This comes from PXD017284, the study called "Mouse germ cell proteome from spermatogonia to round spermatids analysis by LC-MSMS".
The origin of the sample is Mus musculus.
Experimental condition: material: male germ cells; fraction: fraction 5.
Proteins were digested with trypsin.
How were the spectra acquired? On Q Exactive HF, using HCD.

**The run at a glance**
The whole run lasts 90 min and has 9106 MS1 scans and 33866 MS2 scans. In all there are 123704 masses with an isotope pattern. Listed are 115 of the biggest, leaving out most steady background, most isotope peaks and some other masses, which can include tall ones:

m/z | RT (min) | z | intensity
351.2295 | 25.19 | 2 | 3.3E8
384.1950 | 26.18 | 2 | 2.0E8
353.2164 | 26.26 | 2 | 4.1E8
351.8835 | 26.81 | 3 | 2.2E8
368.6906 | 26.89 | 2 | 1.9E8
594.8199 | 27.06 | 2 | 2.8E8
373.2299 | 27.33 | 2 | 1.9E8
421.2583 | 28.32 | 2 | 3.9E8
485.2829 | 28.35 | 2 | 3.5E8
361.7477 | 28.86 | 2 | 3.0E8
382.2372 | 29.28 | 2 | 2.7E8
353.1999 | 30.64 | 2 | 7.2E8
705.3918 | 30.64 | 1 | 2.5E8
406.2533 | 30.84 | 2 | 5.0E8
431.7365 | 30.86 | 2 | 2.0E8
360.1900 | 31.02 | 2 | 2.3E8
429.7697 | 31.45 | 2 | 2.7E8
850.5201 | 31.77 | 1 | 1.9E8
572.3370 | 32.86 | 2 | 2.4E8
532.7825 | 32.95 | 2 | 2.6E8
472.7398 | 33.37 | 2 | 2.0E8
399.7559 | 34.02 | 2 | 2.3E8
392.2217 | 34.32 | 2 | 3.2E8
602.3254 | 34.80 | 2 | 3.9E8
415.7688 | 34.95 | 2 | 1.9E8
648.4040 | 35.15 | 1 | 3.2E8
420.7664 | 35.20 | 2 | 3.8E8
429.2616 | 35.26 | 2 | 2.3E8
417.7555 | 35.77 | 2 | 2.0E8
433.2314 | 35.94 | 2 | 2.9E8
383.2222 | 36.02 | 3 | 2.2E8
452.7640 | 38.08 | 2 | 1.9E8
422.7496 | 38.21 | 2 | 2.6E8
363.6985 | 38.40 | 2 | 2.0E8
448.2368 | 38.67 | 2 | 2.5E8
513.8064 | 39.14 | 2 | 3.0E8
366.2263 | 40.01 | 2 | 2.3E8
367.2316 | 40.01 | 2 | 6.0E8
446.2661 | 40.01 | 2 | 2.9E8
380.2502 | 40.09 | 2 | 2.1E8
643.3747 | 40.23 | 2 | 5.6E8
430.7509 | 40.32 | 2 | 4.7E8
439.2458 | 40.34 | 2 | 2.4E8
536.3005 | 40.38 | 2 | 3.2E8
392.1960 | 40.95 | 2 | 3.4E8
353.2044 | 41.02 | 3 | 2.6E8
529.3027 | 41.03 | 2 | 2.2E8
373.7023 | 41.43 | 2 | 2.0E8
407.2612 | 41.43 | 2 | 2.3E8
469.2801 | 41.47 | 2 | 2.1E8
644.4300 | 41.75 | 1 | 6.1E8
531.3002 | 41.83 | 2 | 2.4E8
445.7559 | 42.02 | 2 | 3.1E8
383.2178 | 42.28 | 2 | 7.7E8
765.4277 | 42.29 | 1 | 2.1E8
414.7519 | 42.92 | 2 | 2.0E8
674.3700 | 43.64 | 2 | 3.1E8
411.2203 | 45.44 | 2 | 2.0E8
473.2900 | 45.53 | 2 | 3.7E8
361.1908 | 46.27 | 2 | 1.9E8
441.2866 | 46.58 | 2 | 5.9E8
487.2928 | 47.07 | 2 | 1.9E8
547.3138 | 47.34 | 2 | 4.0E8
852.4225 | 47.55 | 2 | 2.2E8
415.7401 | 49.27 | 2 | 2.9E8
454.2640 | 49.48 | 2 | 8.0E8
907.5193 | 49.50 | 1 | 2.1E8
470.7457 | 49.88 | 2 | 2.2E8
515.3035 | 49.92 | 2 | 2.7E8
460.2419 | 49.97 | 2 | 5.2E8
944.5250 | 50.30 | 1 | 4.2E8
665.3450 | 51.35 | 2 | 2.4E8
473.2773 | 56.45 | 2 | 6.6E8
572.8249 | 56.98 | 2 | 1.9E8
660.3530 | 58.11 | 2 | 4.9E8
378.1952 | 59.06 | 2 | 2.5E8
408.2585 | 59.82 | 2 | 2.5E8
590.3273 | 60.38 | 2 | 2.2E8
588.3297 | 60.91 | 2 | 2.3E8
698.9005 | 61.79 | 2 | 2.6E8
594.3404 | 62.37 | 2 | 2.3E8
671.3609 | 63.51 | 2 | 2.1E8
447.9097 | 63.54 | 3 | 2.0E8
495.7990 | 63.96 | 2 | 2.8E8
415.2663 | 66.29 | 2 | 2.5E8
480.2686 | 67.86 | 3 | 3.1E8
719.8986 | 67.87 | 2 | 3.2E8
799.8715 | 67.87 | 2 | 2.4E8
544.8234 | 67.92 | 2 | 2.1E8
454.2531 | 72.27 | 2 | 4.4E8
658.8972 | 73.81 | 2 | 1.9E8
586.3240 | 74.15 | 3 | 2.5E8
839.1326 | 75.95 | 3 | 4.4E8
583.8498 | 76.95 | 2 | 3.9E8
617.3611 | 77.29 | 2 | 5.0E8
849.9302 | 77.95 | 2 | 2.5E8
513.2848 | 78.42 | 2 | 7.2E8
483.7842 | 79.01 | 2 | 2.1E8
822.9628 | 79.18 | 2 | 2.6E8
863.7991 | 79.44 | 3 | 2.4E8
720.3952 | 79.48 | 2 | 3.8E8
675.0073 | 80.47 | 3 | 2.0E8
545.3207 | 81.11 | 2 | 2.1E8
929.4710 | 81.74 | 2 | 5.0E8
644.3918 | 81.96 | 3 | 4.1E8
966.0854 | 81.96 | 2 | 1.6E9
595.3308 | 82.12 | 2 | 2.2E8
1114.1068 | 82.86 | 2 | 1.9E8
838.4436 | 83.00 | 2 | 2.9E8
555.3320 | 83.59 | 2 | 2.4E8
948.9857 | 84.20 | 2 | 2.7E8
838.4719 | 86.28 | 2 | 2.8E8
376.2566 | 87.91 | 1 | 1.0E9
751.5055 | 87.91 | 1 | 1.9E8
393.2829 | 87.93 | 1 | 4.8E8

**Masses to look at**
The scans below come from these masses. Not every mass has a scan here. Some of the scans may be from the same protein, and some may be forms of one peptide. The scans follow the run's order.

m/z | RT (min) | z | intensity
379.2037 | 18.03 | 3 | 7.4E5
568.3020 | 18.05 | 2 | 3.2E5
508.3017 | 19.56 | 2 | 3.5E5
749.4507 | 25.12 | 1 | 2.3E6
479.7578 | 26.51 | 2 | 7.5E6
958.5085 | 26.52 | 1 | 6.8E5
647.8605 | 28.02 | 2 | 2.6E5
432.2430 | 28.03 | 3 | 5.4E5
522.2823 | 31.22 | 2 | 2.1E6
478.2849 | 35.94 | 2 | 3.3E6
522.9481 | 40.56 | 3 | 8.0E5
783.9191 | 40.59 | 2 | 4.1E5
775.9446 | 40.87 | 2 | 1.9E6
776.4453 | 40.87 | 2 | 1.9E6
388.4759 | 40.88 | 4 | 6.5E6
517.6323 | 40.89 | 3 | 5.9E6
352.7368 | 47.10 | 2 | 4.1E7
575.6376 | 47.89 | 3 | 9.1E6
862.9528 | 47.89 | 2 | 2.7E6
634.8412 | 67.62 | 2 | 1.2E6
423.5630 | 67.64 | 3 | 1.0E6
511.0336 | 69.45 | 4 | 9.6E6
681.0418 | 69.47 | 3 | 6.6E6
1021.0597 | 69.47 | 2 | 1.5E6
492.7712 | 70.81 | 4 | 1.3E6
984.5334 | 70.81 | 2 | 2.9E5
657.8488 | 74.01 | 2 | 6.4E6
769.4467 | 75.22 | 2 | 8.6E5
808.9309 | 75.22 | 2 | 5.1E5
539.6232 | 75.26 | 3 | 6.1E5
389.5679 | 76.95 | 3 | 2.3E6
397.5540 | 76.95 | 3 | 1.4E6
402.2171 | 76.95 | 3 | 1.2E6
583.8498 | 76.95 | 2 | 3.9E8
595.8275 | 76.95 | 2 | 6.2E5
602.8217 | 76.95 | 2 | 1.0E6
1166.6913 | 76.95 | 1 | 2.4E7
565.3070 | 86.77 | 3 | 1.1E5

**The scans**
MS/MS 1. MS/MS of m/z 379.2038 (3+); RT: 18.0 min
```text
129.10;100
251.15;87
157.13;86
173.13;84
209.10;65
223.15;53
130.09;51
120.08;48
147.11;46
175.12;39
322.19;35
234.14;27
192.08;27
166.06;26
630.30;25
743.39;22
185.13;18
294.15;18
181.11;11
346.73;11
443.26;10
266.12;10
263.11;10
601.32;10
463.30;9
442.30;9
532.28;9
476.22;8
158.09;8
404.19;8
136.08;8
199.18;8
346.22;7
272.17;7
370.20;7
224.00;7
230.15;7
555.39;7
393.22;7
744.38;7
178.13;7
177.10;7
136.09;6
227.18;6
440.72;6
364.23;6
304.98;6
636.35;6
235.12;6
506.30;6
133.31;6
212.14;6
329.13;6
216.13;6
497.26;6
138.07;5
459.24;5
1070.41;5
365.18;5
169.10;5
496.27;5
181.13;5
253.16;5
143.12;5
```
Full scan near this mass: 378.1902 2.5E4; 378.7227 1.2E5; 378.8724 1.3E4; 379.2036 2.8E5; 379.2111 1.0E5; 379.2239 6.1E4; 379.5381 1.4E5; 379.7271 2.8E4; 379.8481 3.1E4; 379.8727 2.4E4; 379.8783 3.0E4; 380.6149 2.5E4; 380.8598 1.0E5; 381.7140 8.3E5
Candidates: {"ALAHLHQMSK": "very high"}
Matched peaks: {"129.10": "y1-H2O", "157.13": "a2", "130.09": "y1-NH3", "147.11": "y1", "322.19": "b6++", "234.14": "y2", "630.30": "y5", "743.39": "y6", "185.13": "b2", "476.22": "y4-NH3", "393.22": "b4", "440.72": "y7++", "506.30": "b5", "216.13": "y2-H2O", "459.24": "internal-AHLH", "365.18": "y3"}

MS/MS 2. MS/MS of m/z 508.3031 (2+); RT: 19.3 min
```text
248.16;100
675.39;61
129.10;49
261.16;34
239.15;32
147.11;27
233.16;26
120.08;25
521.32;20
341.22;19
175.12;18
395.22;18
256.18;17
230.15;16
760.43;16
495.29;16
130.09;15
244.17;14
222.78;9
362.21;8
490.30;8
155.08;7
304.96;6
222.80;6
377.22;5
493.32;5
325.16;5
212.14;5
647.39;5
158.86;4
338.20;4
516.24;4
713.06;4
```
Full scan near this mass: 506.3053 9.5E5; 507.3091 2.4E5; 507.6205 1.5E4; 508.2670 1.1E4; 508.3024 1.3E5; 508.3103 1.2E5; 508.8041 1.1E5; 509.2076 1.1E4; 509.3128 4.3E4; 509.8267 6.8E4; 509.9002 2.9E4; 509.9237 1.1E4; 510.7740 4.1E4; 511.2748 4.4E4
Candidates: {"VRPPAPGPPK": "very high"}
Matched peaks: {"675.39": "b7", "129.10": "y1-H2O", "261.16": "b5++", "239.15": "b2-NH3", "147.11": "y1", "521.32": "b5", "341.22": "y3", "256.18": "b2", "760.43": "y8", "495.29": "y5", "130.09": "y1-NH3", "244.17": "y2", "155.08": "internal-PG", "493.32": "a5", "647.39": "a7", "338.20": "b7++"}

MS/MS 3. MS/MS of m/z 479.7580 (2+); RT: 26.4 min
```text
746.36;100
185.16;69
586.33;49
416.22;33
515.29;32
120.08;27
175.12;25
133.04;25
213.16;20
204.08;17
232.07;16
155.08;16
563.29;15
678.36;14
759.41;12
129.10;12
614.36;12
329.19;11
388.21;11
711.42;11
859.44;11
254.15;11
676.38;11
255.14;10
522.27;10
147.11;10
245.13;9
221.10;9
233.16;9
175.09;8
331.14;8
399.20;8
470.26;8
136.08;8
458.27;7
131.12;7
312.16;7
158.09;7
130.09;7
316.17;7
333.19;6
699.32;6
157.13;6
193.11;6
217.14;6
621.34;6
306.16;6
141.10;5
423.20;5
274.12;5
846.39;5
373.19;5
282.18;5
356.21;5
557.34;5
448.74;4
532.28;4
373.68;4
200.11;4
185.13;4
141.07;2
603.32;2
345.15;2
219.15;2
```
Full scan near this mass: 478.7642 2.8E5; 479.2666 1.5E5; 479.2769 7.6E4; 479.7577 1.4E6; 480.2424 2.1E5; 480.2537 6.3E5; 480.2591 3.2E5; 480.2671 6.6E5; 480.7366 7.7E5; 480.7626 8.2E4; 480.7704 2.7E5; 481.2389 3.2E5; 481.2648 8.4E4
Candidates: {"VLC(+57.02)AVSGPR": "very high"}
Matched peaks: {"746.36": "y7", "185.16": "a2", "586.33": "y6", "416.22": "y4", "515.29": "y5", "175.12": "y1", "133.04": "Imm-C(cam)", "213.16": "b2", "204.08": "internal-C(+57.02)A-CO", "232.07": "internal-C(+57.02)A", "155.08": "internal-GP", "329.19": "y3", "859.44": "y8", "255.14": "y2-NH3", "331.14": "internal-C(+57.02)AV", "399.20": "y4-NH3", "312.16": "y3-NH3", "158.09": "y1-NH3", "274.12": "internal-LC(+57.02)", "373.19": "b3", "373.68": "y7++"}

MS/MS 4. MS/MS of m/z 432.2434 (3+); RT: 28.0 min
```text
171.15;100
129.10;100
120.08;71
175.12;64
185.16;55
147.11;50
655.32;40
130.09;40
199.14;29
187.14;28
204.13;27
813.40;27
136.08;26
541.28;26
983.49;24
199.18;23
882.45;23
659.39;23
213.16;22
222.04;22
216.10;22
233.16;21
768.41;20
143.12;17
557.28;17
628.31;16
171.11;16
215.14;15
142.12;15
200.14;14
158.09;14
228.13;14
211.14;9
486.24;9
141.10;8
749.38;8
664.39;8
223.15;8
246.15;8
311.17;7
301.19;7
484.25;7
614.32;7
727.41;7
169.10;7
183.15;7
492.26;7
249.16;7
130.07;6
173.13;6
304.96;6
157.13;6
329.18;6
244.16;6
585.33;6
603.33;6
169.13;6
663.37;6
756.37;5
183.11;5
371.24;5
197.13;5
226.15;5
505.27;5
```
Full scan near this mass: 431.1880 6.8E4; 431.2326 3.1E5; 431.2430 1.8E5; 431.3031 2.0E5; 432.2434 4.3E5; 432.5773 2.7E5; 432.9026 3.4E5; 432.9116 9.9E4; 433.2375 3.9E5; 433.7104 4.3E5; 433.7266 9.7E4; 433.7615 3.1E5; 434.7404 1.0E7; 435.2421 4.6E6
Candidates: {"VVITNLNGHTAR": "very high"}
Matched peaks: {"171.15": "a2", "175.12": "y1", "655.32": "y6", "199.14": "b2", "541.28": "y5", "983.49": "y9", "882.45": "y8", "768.41": "y7", "158.09": "y1-NH3", "246.15": "y2", "492.26": "y9++"}
Probably mixed in: VLTGLGGAAASSHR (3+), giving b2 213.16, y4 486.24, y5 557.28, y6 628.31, y8 756.37, y9 813.40

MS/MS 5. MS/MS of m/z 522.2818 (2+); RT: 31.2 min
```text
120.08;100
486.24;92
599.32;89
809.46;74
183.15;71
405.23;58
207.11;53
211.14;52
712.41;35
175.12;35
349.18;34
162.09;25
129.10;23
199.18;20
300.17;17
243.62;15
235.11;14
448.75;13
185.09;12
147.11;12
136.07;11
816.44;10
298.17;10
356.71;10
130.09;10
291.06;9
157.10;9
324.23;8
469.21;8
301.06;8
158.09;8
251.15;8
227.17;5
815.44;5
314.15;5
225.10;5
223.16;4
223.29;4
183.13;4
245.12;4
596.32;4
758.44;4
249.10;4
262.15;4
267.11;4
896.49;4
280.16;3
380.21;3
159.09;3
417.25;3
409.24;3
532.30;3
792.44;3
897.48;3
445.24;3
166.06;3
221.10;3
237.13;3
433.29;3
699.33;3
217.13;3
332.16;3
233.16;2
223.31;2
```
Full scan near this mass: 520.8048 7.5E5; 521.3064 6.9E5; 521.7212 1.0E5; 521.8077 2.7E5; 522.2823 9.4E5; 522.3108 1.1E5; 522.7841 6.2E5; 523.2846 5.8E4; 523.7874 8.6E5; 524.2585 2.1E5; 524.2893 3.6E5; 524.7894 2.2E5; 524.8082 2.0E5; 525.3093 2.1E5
Candidates: {"FSPLLHSSR": "very high"}
Matched peaks: {"120.08": "Imm-F", "486.24": "y4", "599.32": "y5", "809.46": "y7", "183.15": "internal-PL-CO", "405.23": "y7++", "207.11": "a2", "211.14": "internal-PL", "712.41": "y6", "175.12": "y1", "349.18": "y3", "199.18": "internal-LL-CO", "300.17": "y5++", "243.62": "y4++", "235.11": "b2", "448.75": "y8++", "185.09": "internal-SP", "298.17": "internal-SPL", "356.71": "y6++", "157.10": "internal-SP-CO", "324.23": "internal-PLL", "469.21": "y4-NH3", "158.09": "y1-NH3", "251.15": "internal-LH", "227.17": "internal-LL", "314.15": "b3-H2O", "225.10": "internal-HS", "223.16": "internal-LH-CO", "245.12": "y2-NH3", "262.15": "y2", "896.49": "y8", "280.16": "internal-SPL-H2O", "417.25": "a4", "792.44": "y7-NH3", "445.24": "b4", "332.16": "b3"}

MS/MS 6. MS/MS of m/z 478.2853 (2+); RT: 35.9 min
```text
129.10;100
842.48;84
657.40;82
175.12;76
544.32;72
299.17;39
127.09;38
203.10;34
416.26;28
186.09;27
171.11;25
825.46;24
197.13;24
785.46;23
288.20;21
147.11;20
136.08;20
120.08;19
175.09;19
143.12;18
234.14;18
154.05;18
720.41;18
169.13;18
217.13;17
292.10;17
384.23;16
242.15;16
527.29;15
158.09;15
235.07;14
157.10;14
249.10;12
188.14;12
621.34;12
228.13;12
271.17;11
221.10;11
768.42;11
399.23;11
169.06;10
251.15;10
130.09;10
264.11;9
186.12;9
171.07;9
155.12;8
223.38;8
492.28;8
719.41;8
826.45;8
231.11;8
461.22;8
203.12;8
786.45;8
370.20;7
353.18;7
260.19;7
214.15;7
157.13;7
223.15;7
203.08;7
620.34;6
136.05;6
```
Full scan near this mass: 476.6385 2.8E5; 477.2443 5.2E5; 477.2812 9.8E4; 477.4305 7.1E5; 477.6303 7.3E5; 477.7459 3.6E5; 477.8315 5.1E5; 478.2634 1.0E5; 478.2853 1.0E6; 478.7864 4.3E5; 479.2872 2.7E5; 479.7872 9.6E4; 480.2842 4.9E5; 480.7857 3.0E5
Candidates: {"LGQLQQLR": "very high"}
Matched peaks: {"842.48": "y7", "657.40": "y5", "175.12": "y1", "544.32": "y4", "299.17": "b3", "416.26": "y3", "186.09": "internal-GQ", "171.11": "b2", "825.46": "y7-NH3", "785.46": "y6", "288.20": "y2", "143.12": "a2", "242.15": "internal-QL", "527.29": "y4-NH3", "158.09": "y1-NH3", "271.17": "a3", "399.23": "y3-NH3", "214.15": "internal-QL-CO"}

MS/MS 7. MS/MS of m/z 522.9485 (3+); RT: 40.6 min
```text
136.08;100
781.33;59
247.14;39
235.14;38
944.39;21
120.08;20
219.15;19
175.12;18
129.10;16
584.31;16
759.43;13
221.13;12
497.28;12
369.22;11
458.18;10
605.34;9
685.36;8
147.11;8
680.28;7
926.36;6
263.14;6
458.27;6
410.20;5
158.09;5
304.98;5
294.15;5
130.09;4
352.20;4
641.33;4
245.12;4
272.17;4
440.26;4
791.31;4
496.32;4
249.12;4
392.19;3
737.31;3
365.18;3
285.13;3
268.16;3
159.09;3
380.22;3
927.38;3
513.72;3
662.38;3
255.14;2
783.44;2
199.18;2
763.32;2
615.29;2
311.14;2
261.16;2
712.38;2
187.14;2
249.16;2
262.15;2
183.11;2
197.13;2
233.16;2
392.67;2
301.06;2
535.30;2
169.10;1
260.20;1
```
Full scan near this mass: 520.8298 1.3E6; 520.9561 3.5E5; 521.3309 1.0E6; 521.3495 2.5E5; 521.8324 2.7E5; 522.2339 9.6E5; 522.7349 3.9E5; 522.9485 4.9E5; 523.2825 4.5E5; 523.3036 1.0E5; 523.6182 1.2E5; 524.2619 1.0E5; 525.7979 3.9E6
Candidates: {"TFVGHVAAVTSGAPPR": "very high"}
Matched peaks: {"120.08": "Imm-F", "175.12": "y1", "584.31": "y6", "221.13": "a2", "497.28": "y5", "369.22": "y3", "685.36": "y7", "158.09": "y1-NH3", "294.15": "internal-VGH", "352.20": "y3-NH3", "641.33": "b6", "272.17": "y2", "440.26": "y4", "249.12": "b2", "255.14": "y2-NH3", "712.38": "b7"}

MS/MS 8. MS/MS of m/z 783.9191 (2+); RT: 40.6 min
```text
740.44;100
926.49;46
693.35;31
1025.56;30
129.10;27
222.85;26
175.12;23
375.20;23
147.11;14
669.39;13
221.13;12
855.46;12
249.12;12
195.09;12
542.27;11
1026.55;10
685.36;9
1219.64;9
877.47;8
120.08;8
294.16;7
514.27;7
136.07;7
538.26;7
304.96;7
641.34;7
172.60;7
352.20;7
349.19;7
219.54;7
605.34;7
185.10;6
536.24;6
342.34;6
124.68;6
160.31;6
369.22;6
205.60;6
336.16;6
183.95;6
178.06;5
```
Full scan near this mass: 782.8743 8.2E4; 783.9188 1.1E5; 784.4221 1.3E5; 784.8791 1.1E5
Same neutral mass as scan 7, in a different charge state and at about the same time. Recurring here: that scan's b2, b6, y1, y3 and y7.
Candidates: {"TFVGHVAAVTSGAPPR": "very high"}
Matched peaks: {"926.49": "y10", "1025.56": "y11", "175.12": "y1", "221.13": "a2", "855.46": "y9", "249.12": "b2", "542.27": "b5", "685.36": "y7", "1219.64": "y13", "120.08": "Imm-F", "514.27": "a5", "641.34": "b6", "352.20": "y3-NH3", "369.22": "y3"}

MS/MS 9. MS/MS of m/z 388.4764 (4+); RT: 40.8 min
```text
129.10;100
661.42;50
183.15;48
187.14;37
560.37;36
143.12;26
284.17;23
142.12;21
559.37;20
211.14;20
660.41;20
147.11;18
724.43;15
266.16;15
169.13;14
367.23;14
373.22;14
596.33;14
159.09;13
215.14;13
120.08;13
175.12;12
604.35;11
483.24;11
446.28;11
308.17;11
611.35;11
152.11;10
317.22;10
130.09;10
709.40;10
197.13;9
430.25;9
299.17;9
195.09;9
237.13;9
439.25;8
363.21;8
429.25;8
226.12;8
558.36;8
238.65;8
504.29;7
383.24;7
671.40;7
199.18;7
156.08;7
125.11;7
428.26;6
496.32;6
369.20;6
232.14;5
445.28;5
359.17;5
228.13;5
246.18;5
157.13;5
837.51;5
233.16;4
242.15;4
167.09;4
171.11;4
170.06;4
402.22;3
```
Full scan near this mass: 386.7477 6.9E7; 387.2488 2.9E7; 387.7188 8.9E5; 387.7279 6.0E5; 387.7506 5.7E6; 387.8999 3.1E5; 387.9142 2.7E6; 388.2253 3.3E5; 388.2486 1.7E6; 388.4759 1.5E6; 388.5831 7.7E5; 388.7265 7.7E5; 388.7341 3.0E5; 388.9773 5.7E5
Candidates: {"IGHPVPQIILNHGR": "high"}
Matched peaks: {"143.12": "a2", "596.33": "y5", "175.12": "y1", "483.24": "y4", "308.17": "b3", "709.40": "y6", "504.29": "b5", "369.20": "y3", "232.14": "y2", "171.11": "b2"}

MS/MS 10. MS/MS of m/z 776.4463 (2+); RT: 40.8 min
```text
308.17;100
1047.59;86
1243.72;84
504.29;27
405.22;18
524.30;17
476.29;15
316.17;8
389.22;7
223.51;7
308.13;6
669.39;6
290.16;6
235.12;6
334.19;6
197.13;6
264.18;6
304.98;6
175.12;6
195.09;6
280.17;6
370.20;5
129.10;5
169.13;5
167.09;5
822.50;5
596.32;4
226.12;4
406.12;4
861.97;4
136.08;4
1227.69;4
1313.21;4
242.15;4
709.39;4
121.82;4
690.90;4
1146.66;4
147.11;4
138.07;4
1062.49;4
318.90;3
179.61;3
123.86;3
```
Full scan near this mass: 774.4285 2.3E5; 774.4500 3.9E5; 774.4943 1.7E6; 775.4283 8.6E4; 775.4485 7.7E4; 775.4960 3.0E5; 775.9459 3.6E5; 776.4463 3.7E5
Candidates: {"IGHPVPQIILNHGR picked at isotope +1": "very high"}
Matched peaks: {"308.17": "b3", "1047.59": "y9", "1243.72": "y11", "504.29": "b5", "405.22": "b4", "524.30": "y9++", "290.16": "b3-H2O", "235.12": "internal-HP", "334.19": "internal-HPV", "197.13": "internal-PV", "175.12": "y1", "195.09": "internal-GH", "280.17": "a3", "169.13": "internal-PV-CO", "167.09": "internal-GH-CO", "822.50": "y7", "596.32": "y5", "226.12": "internal-PQ", "242.15": "internal-QI", "690.90": "y12++", "1146.66": "y10"}

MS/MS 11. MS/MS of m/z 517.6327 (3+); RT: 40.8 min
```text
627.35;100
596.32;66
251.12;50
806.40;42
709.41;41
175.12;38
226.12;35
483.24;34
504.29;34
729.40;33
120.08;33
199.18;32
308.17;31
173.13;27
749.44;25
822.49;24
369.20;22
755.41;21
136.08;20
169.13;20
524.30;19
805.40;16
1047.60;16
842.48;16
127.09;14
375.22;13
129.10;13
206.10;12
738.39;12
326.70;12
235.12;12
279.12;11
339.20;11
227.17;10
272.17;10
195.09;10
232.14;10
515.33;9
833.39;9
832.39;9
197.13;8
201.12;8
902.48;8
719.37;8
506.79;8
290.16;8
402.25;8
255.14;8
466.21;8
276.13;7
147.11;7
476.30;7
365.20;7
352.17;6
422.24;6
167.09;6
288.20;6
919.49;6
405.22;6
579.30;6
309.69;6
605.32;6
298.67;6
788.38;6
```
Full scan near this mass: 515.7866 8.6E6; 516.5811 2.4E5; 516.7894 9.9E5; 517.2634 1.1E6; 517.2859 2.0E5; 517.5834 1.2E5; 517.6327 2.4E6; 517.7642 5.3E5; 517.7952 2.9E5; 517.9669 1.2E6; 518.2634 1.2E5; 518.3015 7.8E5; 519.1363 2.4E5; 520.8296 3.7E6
Same neutral mass as scan 9, in a different charge state and at about the same time. Shared peaks include scan 9's b3, b5, y1, y2, y3, y4, y5 and y6.
Candidates: {"IGHPVPQIILNHGR": "very high"}
Matched peaks: {"596.32": "y5", "709.41": "y6", "175.12": "y1", "483.24": "y4", "504.29": "b5", "729.40": "b7", "308.17": "b3", "822.49": "y7", "369.20": "y3", "524.30": "y9++", "1047.60": "y9", "842.48": "b8", "339.20": "internal-PQI", "232.14": "y2", "290.16": "b3-H2O", "466.21": "y4-NH3", "476.30": "a5", "365.20": "b7++", "352.17": "y3-NH3", "422.24": "internal-PVPQ", "579.30": "y5-NH3", "298.67": "y5++"}

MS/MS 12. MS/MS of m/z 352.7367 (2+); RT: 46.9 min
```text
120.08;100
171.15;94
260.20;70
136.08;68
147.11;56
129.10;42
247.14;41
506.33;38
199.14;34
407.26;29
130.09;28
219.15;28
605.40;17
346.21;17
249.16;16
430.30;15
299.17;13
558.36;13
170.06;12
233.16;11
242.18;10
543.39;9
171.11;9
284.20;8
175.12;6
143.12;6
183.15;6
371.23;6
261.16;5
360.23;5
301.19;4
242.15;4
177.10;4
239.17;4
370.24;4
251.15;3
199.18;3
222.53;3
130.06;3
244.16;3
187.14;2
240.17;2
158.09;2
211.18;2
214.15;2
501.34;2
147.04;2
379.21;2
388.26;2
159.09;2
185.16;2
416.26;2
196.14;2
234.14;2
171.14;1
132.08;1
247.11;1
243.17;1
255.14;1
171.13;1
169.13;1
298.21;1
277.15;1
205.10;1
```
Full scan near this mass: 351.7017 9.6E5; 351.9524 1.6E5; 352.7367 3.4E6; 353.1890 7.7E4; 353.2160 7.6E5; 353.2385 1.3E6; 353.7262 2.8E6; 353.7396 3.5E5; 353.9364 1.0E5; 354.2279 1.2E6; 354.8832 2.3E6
Candidates: not identified

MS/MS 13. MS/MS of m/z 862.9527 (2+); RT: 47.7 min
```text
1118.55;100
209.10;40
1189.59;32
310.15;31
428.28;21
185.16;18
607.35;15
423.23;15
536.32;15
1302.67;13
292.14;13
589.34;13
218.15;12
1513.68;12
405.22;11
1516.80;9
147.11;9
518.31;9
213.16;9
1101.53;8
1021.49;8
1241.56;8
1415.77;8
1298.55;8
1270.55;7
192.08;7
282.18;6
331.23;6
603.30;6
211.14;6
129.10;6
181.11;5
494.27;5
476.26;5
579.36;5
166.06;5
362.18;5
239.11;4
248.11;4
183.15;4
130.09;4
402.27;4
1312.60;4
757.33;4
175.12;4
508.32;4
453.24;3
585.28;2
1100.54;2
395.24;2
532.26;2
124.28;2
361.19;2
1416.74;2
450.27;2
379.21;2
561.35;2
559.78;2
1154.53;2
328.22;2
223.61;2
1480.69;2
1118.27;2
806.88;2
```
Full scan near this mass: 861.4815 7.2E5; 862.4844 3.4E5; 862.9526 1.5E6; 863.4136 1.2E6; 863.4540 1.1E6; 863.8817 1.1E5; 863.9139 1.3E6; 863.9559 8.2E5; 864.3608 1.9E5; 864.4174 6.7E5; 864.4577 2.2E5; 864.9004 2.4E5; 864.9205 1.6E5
Candidates: {"AHTLLAPPSASNATFAR": "very high"}
Matched peaks: {"1118.55": "y11", "209.10": "b2", "1189.59": "y12", "310.15": "b3", "607.35": "b6", "423.23": "b4", "536.32": "b5", "1302.67": "y13", "292.14": "b3-H2O", "589.34": "b6-H2O", "405.22": "b4-H2O", "1516.80": "y15", "518.31": "b5-H2O", "1101.53": "y11-NH3", "1021.49": "y10", "1415.77": "y14", "282.18": "internal-LAP", "181.11": "a2", "494.27": "y4", "476.26": "y4-H2O", "579.36": "a6", "239.11": "internal-HT", "175.12": "y1", "508.32": "a5", "1100.54": "y11-H2O", "395.24": "a4", "559.78": "y11++", "328.22": "internal-TLL"}

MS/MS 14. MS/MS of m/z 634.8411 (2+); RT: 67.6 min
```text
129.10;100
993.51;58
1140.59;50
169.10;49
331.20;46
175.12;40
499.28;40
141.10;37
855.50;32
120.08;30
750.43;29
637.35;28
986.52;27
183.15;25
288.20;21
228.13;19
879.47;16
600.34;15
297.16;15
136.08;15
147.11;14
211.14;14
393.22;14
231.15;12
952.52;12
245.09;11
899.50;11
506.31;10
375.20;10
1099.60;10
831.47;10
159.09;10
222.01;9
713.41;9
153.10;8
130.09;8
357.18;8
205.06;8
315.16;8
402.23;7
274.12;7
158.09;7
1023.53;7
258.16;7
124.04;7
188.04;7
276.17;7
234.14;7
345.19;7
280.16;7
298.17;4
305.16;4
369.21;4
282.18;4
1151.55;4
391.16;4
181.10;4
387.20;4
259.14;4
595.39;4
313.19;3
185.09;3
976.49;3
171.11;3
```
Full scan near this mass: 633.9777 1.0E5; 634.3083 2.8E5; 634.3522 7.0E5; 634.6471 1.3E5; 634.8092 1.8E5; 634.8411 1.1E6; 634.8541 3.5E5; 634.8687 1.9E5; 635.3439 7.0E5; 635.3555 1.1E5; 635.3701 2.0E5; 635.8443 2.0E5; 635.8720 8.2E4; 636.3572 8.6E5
Candidates: {"KFNELMIAFR": "very high"}
Matched peaks: {"993.51": "y8", "1140.59": "y9", "175.12": "y1", "120.08": "Imm-F", "750.43": "y6", "637.35": "y5", "879.47": "y7", "393.22": "y3", "506.31": "y4", "357.18": "internal-NEL", "158.09": "y1-NH3", "258.16": "b2-H2O", "276.17": "b2", "305.16": "y2-NH3", "391.16": "internal-FNE", "259.14": "b2-NH3", "976.49": "y8-NH3"}
Probably mixed in: APLSWLTPAPSK (2+), giving y1 147.11, b2 169.10, y2 234.14, b3 282.18, y3 331.20, b4 369.21, y4 402.23, y5 499.28, y6 600.34, y7 713.41, y8 899.50, y9 986.52, y10 1099.60

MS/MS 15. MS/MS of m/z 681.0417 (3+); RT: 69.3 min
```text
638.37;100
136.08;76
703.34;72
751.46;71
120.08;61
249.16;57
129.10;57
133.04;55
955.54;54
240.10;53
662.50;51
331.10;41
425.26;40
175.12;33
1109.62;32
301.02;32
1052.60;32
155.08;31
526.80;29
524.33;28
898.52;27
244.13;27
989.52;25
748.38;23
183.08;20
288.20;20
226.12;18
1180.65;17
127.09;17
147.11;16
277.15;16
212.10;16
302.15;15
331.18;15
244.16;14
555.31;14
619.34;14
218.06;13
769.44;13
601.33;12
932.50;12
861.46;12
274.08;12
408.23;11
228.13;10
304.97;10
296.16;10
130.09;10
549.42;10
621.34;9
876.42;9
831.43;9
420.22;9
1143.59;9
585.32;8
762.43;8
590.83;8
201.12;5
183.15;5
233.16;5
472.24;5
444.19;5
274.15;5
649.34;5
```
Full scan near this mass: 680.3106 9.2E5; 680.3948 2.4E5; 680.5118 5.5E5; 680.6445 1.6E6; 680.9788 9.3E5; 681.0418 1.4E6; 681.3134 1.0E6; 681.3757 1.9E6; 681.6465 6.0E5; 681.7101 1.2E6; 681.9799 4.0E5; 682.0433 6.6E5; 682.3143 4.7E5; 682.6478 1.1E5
Candidates: {"YIDKVEIAGPGFINVHLR": "very high"}
Matched peaks: {"638.37": "y5", "136.08": "Imm-Y", "751.46": "y6", "120.08": "Imm-F", "249.16": "a2", "955.54": "y8", "425.26": "y3", "175.12": "y1", "1109.62": "y10", "1052.60": "y9", "155.08": "internal-GP", "526.80": "y9++", "524.33": "y4", "898.52": "y7", "244.13": "internal-DK", "989.52": "b9", "748.38": "b6", "288.20": "y2", "226.12": "internal-AGP", "1180.65": "y11", "127.09": "internal-GP-CO", "277.15": "b2", "212.10": "internal-GPG", "302.15": "internal-PGF", "555.31": "y10++", "619.34": "b5", "601.33": "b5-H2O", "932.50": "b8", "861.46": "b7", "408.23": "y3-NH3", "228.13": "internal-IN", "621.34": "y5-NH3", "1143.59": "b11", "590.83": "y11++"}

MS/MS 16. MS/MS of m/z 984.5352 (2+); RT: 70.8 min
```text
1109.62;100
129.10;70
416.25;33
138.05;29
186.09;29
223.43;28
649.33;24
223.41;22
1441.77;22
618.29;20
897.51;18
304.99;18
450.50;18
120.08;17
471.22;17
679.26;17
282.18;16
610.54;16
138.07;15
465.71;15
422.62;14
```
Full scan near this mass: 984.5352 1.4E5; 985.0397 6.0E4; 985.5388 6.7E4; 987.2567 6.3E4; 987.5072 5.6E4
Candidates: {"IENNFLKPLHIGLNMSK": "high"}
Matched peaks: {"1109.62": "y10", "129.10": "y1-H2O", "649.33": "y6", "618.29": "b5", "120.08": "Imm-F", "471.22": "b4"}

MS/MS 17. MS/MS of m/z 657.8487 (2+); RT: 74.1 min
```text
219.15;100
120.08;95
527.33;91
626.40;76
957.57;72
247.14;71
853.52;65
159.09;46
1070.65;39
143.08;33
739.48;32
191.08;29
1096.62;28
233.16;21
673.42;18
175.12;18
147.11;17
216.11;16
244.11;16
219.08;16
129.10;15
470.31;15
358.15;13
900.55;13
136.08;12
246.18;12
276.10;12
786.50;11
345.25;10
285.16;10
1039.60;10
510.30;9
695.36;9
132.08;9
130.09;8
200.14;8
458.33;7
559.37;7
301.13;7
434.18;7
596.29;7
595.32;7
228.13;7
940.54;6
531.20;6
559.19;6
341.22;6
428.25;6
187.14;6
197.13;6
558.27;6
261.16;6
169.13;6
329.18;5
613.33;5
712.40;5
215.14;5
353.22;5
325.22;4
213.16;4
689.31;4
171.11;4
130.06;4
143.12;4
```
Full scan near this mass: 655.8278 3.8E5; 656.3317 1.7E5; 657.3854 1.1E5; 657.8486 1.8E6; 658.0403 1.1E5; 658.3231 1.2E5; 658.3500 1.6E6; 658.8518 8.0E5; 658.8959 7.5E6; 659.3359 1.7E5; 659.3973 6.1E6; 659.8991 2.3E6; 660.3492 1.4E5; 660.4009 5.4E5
Candidates: {"SMGWNLVGPVVR": "very high"}
Matched peaks: {"527.33": "y5", "626.40": "y6", "853.52": "y8", "159.09": "Imm-W", "739.48": "y7", "191.08": "a2", "1096.62": "y10", "175.12": "y1", "219.08": "b2", "470.31": "y4", "358.15": "internal-GWN", "276.10": "b3", "1039.60": "y9", "510.30": "y5-NH3", "559.19": "b5-NH3", "353.22": "internal-VGPV", "689.31": "b6"}

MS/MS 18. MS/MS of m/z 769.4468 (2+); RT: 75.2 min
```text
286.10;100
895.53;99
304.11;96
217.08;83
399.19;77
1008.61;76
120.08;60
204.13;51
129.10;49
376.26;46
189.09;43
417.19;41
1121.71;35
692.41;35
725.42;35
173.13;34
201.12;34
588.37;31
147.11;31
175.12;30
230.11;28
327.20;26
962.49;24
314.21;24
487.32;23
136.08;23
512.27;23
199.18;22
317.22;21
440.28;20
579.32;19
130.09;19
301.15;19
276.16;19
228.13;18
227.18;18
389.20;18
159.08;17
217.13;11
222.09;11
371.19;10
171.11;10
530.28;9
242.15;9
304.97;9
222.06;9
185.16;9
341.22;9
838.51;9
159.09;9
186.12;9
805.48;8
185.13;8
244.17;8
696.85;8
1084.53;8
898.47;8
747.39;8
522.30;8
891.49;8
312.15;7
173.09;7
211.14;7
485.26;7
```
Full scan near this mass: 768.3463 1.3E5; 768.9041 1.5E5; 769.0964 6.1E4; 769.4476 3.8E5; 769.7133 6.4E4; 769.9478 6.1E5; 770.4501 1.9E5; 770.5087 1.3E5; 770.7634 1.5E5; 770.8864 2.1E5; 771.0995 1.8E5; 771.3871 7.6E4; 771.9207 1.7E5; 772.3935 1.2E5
Candidates: {"SESLLLGLHTGLLGK": "very high"}
Matched peaks: {"286.10": "b3-H2O", "895.53": "y9", "304.11": "b3", "217.08": "b2", "399.19": "b4-H2O", "1008.61": "y10", "204.13": "y2", "129.10": "y1-H2O", "189.09": "a2", "417.19": "b4", "1121.71": "y11", "725.42": "y7", "173.13": "internal-SL-CO", "201.12": "internal-SL", "588.37": "y6", "147.11": "y1", "314.21": "internal-SLL", "487.32": "y5", "512.27": "b5-H2O", "199.18": "internal-LL-CO", "317.22": "y3", "130.09": "y1-NH3", "227.18": "internal-LL", "389.20": "a4", "159.08": "internal-TG", "171.11": "internal-LG", "530.28": "b5", "341.22": "internal-GLLG", "838.51": "y8", "186.12": "y2-H2O"}

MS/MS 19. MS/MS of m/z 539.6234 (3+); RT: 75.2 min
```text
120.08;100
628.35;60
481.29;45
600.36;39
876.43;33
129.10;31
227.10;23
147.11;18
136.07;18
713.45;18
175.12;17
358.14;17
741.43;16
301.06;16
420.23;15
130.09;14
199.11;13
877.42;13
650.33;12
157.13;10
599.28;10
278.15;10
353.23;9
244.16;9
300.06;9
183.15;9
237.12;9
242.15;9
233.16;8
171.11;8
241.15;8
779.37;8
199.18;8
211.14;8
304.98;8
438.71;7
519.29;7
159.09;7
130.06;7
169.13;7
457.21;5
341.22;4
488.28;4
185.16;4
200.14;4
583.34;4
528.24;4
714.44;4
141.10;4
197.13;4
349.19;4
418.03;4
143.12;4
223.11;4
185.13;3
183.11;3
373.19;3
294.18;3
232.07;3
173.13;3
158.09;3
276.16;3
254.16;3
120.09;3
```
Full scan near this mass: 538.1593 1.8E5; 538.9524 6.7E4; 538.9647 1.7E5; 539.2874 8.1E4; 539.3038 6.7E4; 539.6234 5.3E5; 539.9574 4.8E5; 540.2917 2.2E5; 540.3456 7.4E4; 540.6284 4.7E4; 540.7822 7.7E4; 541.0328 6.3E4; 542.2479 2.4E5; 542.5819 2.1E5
Candidates: {"RPVQFLPEMVAAMK": "very high"}
Matched peaks: {"120.08": "Imm-F", "628.35": "b5", "481.29": "b4", "600.36": "a5", "876.43": "y8", "129.10": "y1-H2O", "227.10": "internal-PE", "147.11": "y1", "358.14": "internal-PEM", "741.43": "b6", "420.23": "y4", "130.09": "y1-NH3", "199.11": "internal-PE-CO", "650.33": "y6", "599.28": "internal-PEMVAA", "278.15": "y2", "353.23": "b3", "183.15": "internal-LP-CO", "242.15": "internal-VAA", "171.11": "internal-VA", "241.15": "b4++", "779.37": "y7", "211.14": "internal-LP", "438.71": "y8++", "519.29": "y5", "169.13": "internal-PV-CO", "457.21": "internal-PEMV", "528.24": "internal-PEMVA", "197.13": "internal-PV", "349.19": "y3", "143.12": "internal-VA-CO", "373.19": "internal-MVAA", "254.16": "b2"}

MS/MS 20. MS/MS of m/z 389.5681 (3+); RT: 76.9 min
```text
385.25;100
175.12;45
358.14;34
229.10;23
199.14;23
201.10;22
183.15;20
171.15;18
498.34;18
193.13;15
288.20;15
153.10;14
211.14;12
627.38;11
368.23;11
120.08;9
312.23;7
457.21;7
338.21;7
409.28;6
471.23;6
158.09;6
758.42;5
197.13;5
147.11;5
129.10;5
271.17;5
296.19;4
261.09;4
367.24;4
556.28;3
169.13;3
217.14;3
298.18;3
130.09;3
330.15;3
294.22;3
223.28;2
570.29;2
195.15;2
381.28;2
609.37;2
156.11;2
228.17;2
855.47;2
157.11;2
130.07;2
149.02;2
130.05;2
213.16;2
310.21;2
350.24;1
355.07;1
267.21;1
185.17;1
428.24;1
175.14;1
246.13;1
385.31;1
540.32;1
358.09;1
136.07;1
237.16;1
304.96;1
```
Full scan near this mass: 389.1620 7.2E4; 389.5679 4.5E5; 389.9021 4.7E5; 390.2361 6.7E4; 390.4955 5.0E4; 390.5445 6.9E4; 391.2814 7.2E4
Candidates: {"VVLPMELPIR": "very high"}
Matched peaks: {"385.25": "y3", "175.12": "y1", "358.14": "internal-PME", "229.10": "internal-PM", "199.14": "b2", "201.10": "internal-PM-CO", "183.15": "internal-LP-CO", "171.15": "a2", "498.34": "y4", "193.13": "y3++", "288.20": "y2", "211.14": "internal-LP", "627.38": "y5", "368.23": "y3-NH3", "312.23": "b3", "409.28": "b4", "471.23": "internal-LPME", "158.09": "y1-NH3", "758.42": "y6", "271.17": "y2-NH3", "261.09": "internal-ME", "367.24": "y3-H2O", "294.22": "b3-H2O", "381.28": "a4", "609.37": "y5-H2O", "855.47": "y7", "157.11": "y1-H2O", "213.16": "internal-VL", "310.21": "internal-VLP", "185.17": "internal-VL-CO", "428.24": "y7++", "540.32": "b5"}

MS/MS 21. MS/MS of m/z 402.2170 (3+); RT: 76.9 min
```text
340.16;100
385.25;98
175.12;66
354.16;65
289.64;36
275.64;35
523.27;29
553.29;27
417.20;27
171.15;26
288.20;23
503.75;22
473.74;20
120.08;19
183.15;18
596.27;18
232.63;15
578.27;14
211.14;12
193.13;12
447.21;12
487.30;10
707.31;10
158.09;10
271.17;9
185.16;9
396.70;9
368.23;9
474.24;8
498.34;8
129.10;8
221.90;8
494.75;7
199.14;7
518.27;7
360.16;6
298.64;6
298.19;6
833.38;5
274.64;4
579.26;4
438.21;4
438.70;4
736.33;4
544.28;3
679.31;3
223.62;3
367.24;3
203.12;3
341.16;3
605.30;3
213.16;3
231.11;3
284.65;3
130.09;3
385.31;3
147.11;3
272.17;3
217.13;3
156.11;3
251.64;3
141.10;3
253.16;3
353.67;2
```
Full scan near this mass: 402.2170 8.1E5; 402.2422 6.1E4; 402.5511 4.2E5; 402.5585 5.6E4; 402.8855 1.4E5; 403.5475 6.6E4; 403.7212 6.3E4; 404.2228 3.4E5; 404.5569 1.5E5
Relative to scan 20, the neutral mass is about 37.95 Da heavier. Shared peaks include that scan's b2, y1, y2, y3, y3++ and y4. Moved by the same mass, divided by the ion's charge: scan 20's y7++ to 447.21.
Candidates: {"VVLPMELPIR, carrying a calcium ion in place of two protons (+37.947 Da) at an undetermined site": "high"}
Matched peaks: {"385.25": "y3", "175.12": "y1", "553.29": "y9++", "171.15": "a2", "288.20": "y2", "503.75": "y8++", "193.13": "y3++", "447.21": "y7++", "707.31": "b6", "158.09": "y1-NH3", "271.17": "y2-NH3", "368.23": "y3-NH3", "498.34": "y4", "494.75": "y8-H2O++", "199.14": "b2", "438.21": "y7-H2O++", "438.70": "y7-NH3++", "544.28": "y9-H2O++", "679.31": "a6", "367.24": "y3-H2O"}

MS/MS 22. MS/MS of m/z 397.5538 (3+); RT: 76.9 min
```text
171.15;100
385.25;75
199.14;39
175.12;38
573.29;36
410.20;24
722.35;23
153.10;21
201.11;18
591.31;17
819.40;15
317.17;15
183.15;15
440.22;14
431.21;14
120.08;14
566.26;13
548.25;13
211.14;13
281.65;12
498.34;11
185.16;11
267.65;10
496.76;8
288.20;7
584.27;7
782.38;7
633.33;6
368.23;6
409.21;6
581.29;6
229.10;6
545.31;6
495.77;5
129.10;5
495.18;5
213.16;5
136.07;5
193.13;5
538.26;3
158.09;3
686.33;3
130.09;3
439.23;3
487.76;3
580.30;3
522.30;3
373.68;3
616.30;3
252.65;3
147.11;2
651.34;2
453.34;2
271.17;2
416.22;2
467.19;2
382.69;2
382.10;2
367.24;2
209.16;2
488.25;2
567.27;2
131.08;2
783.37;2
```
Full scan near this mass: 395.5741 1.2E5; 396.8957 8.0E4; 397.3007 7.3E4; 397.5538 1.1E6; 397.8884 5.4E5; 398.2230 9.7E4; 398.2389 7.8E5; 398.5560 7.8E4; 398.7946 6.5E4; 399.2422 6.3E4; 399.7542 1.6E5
Compared with scan 20, this peptide measures about 23.96 Da heavier. Shared peaks include that scan's b2, y1, y2, y3, y3++ and y4. Shifted by that mass, divided by the ion's charge: scan 20's y5 to 651.34, y6 to 782.38, y7++ to 440.22.
Candidates: {"VVLPMELPIR, carrying an aluminium ion in place of three protons (+23.958 Da) at an undetermined site": "high"}
Matched peaks: {"171.15": "a2", "385.25": "y3", "199.14": "b2", "175.12": "y1", "201.11": "internal-PM-CO", "317.17": "y5-H2O++", "183.15": "internal-LP-CO", "440.22": "y7++", "431.21": "y7-H2O++", "211.14": "internal-LP", "498.34": "y4", "185.16": "internal-VL-CO", "496.76": "y8++", "288.20": "y2", "782.38": "y6", "633.33": "y5-H2O", "368.23": "y3-NH3", "229.10": "internal-PM", "495.18": "internal-LPME(+23.96)", "213.16": "internal-VL", "193.13": "y3++", "158.09": "y1-NH3", "487.76": "y8-H2O++", "651.34": "y5", "271.17": "y2-NH3", "382.69": "y6-H2O++", "382.10": "internal-PME(+23.96)", "367.24": "y3-H2O", "488.25": "y8-NH3++"}

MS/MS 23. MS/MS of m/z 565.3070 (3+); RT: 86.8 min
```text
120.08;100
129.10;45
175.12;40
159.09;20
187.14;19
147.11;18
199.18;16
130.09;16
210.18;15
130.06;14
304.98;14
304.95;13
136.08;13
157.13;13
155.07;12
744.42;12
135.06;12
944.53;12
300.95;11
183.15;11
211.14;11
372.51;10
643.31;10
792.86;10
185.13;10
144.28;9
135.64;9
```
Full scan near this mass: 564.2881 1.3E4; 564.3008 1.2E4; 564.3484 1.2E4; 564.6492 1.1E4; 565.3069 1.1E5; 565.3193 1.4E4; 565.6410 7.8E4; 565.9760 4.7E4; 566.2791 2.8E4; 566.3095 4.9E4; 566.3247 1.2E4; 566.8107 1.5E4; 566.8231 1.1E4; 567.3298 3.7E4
Candidates: unidentified

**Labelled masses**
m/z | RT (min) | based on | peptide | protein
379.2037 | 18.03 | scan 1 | ALAHLHQMSK | Recql4
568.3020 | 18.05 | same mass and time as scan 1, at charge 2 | ALAHLHQMSK | Recql4
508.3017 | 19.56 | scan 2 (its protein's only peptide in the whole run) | VRPPAPGPPK | Znf48 (rests on one peptide)
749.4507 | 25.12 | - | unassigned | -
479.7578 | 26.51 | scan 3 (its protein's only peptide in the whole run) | VLC(+57.02)AVSGPR | Exosc6 (rests on one peptide)
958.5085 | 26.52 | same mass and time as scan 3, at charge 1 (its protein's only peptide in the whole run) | VLC(+57.02)AVSGPR | Exosc6 (rests on one peptide)
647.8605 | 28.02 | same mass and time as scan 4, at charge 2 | VVITNLNGHTAR | Elp2
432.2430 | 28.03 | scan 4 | VVITNLNGHTAR | Elp2
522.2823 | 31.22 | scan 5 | FSPLLHSSR | Lrrc41
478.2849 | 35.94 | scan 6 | LGQLQQLR | Recql4
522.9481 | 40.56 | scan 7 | TFVGHVAAVTSGAPPR | Mtnap1
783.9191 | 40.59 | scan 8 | TFVGHVAAVTSGAPPR | Mtnap1
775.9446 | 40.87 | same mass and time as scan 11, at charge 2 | IGHPVPQIILNHGR | Glmn
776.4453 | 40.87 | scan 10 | IGHPVPQIILNHGR picked at isotope +1 | Glmn
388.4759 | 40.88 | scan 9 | IGHPVPQIILNHGR | Glmn
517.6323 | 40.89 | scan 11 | IGHPVPQIILNHGR | Glmn
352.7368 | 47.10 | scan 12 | unassigned | -
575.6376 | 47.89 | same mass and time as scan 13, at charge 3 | AHTLLAPPSASNATFAR | Pold2
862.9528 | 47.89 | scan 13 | AHTLLAPPSASNATFAR | Pold2
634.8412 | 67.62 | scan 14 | KFNELMIAFR | Coq7
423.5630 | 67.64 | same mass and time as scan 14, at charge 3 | KFNELMIAFR | Coq7
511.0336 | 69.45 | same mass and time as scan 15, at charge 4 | YIDKVEIAGPGFINVHLR | Rars1
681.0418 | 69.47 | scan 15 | YIDKVEIAGPGFINVHLR | Rars1
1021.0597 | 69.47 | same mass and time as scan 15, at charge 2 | YIDKVEIAGPGFINVHLR | Rars1
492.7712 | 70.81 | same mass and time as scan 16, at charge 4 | IENNFLKPLHIGLNMSK | Glmn
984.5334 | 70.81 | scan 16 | IENNFLKPLHIGLNMSK | Glmn
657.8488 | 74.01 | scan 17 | SMGWNLVGPVVR | Glmn
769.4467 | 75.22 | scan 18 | SESLLLGLHTGLLGK | Mtnap1
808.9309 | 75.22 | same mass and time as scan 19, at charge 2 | RPVQFLPEMVAAMK | Lrrc41
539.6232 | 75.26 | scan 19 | RPVQFLPEMVAAMK | Lrrc41
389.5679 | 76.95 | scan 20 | VVLPMELPIR | Mtco2
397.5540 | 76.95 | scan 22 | VVLPMELPIR and an aluminium ion in place of three protons (+23.958 Da), position not fixed by the fragments | Mtco2
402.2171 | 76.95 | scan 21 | VVLPMELPIR plus a calcium ion in place of two protons (+37.947 Da), site not determined | Mtco2
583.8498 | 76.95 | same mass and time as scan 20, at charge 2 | VVLPMELPIR | Mtco2
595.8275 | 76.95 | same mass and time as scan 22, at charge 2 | VVLPMELPIR plus an aluminium ion in place of three protons (+23.958 Da), site not determined | Mtco2
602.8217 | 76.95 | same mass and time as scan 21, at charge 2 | VVLPMELPIR + a calcium ion in place of two protons (+37.947 Da) (site open) | Mtco2
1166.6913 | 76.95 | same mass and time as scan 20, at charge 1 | VVLPMELPIR | Mtco2
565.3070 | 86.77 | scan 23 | unassigned | -

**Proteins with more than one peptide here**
- Scans 1 and 6: 2 peptides of ATP-dependent DNA helicase Q4 (Recql4, Q75NR7). These scans cover residues 170-177 and 1075-1084 of its 1216 residues.
- Scans 5 and 19: 2 peptides of Leucine-rich repeat-containing protein 41 (Lrrc41, Q8K1C9). These scans cover residues 154-162 and 681-694 of its 807 residues.
- Scans 7, 8 and 18: 2 peptides of Mitochondrial nucleoid-associated protein 1 (Mtnap1, Q6PIX9). These scans cover residues 270-284 and 419-434 of its 558 residues.
- Scans 9, 10, 11, 16 and 17: 3 peptides of Glomulin (Glmn, Q8BZM1). These scans cover residues 60-71, 250-263 and 499-515 of its 596 residues.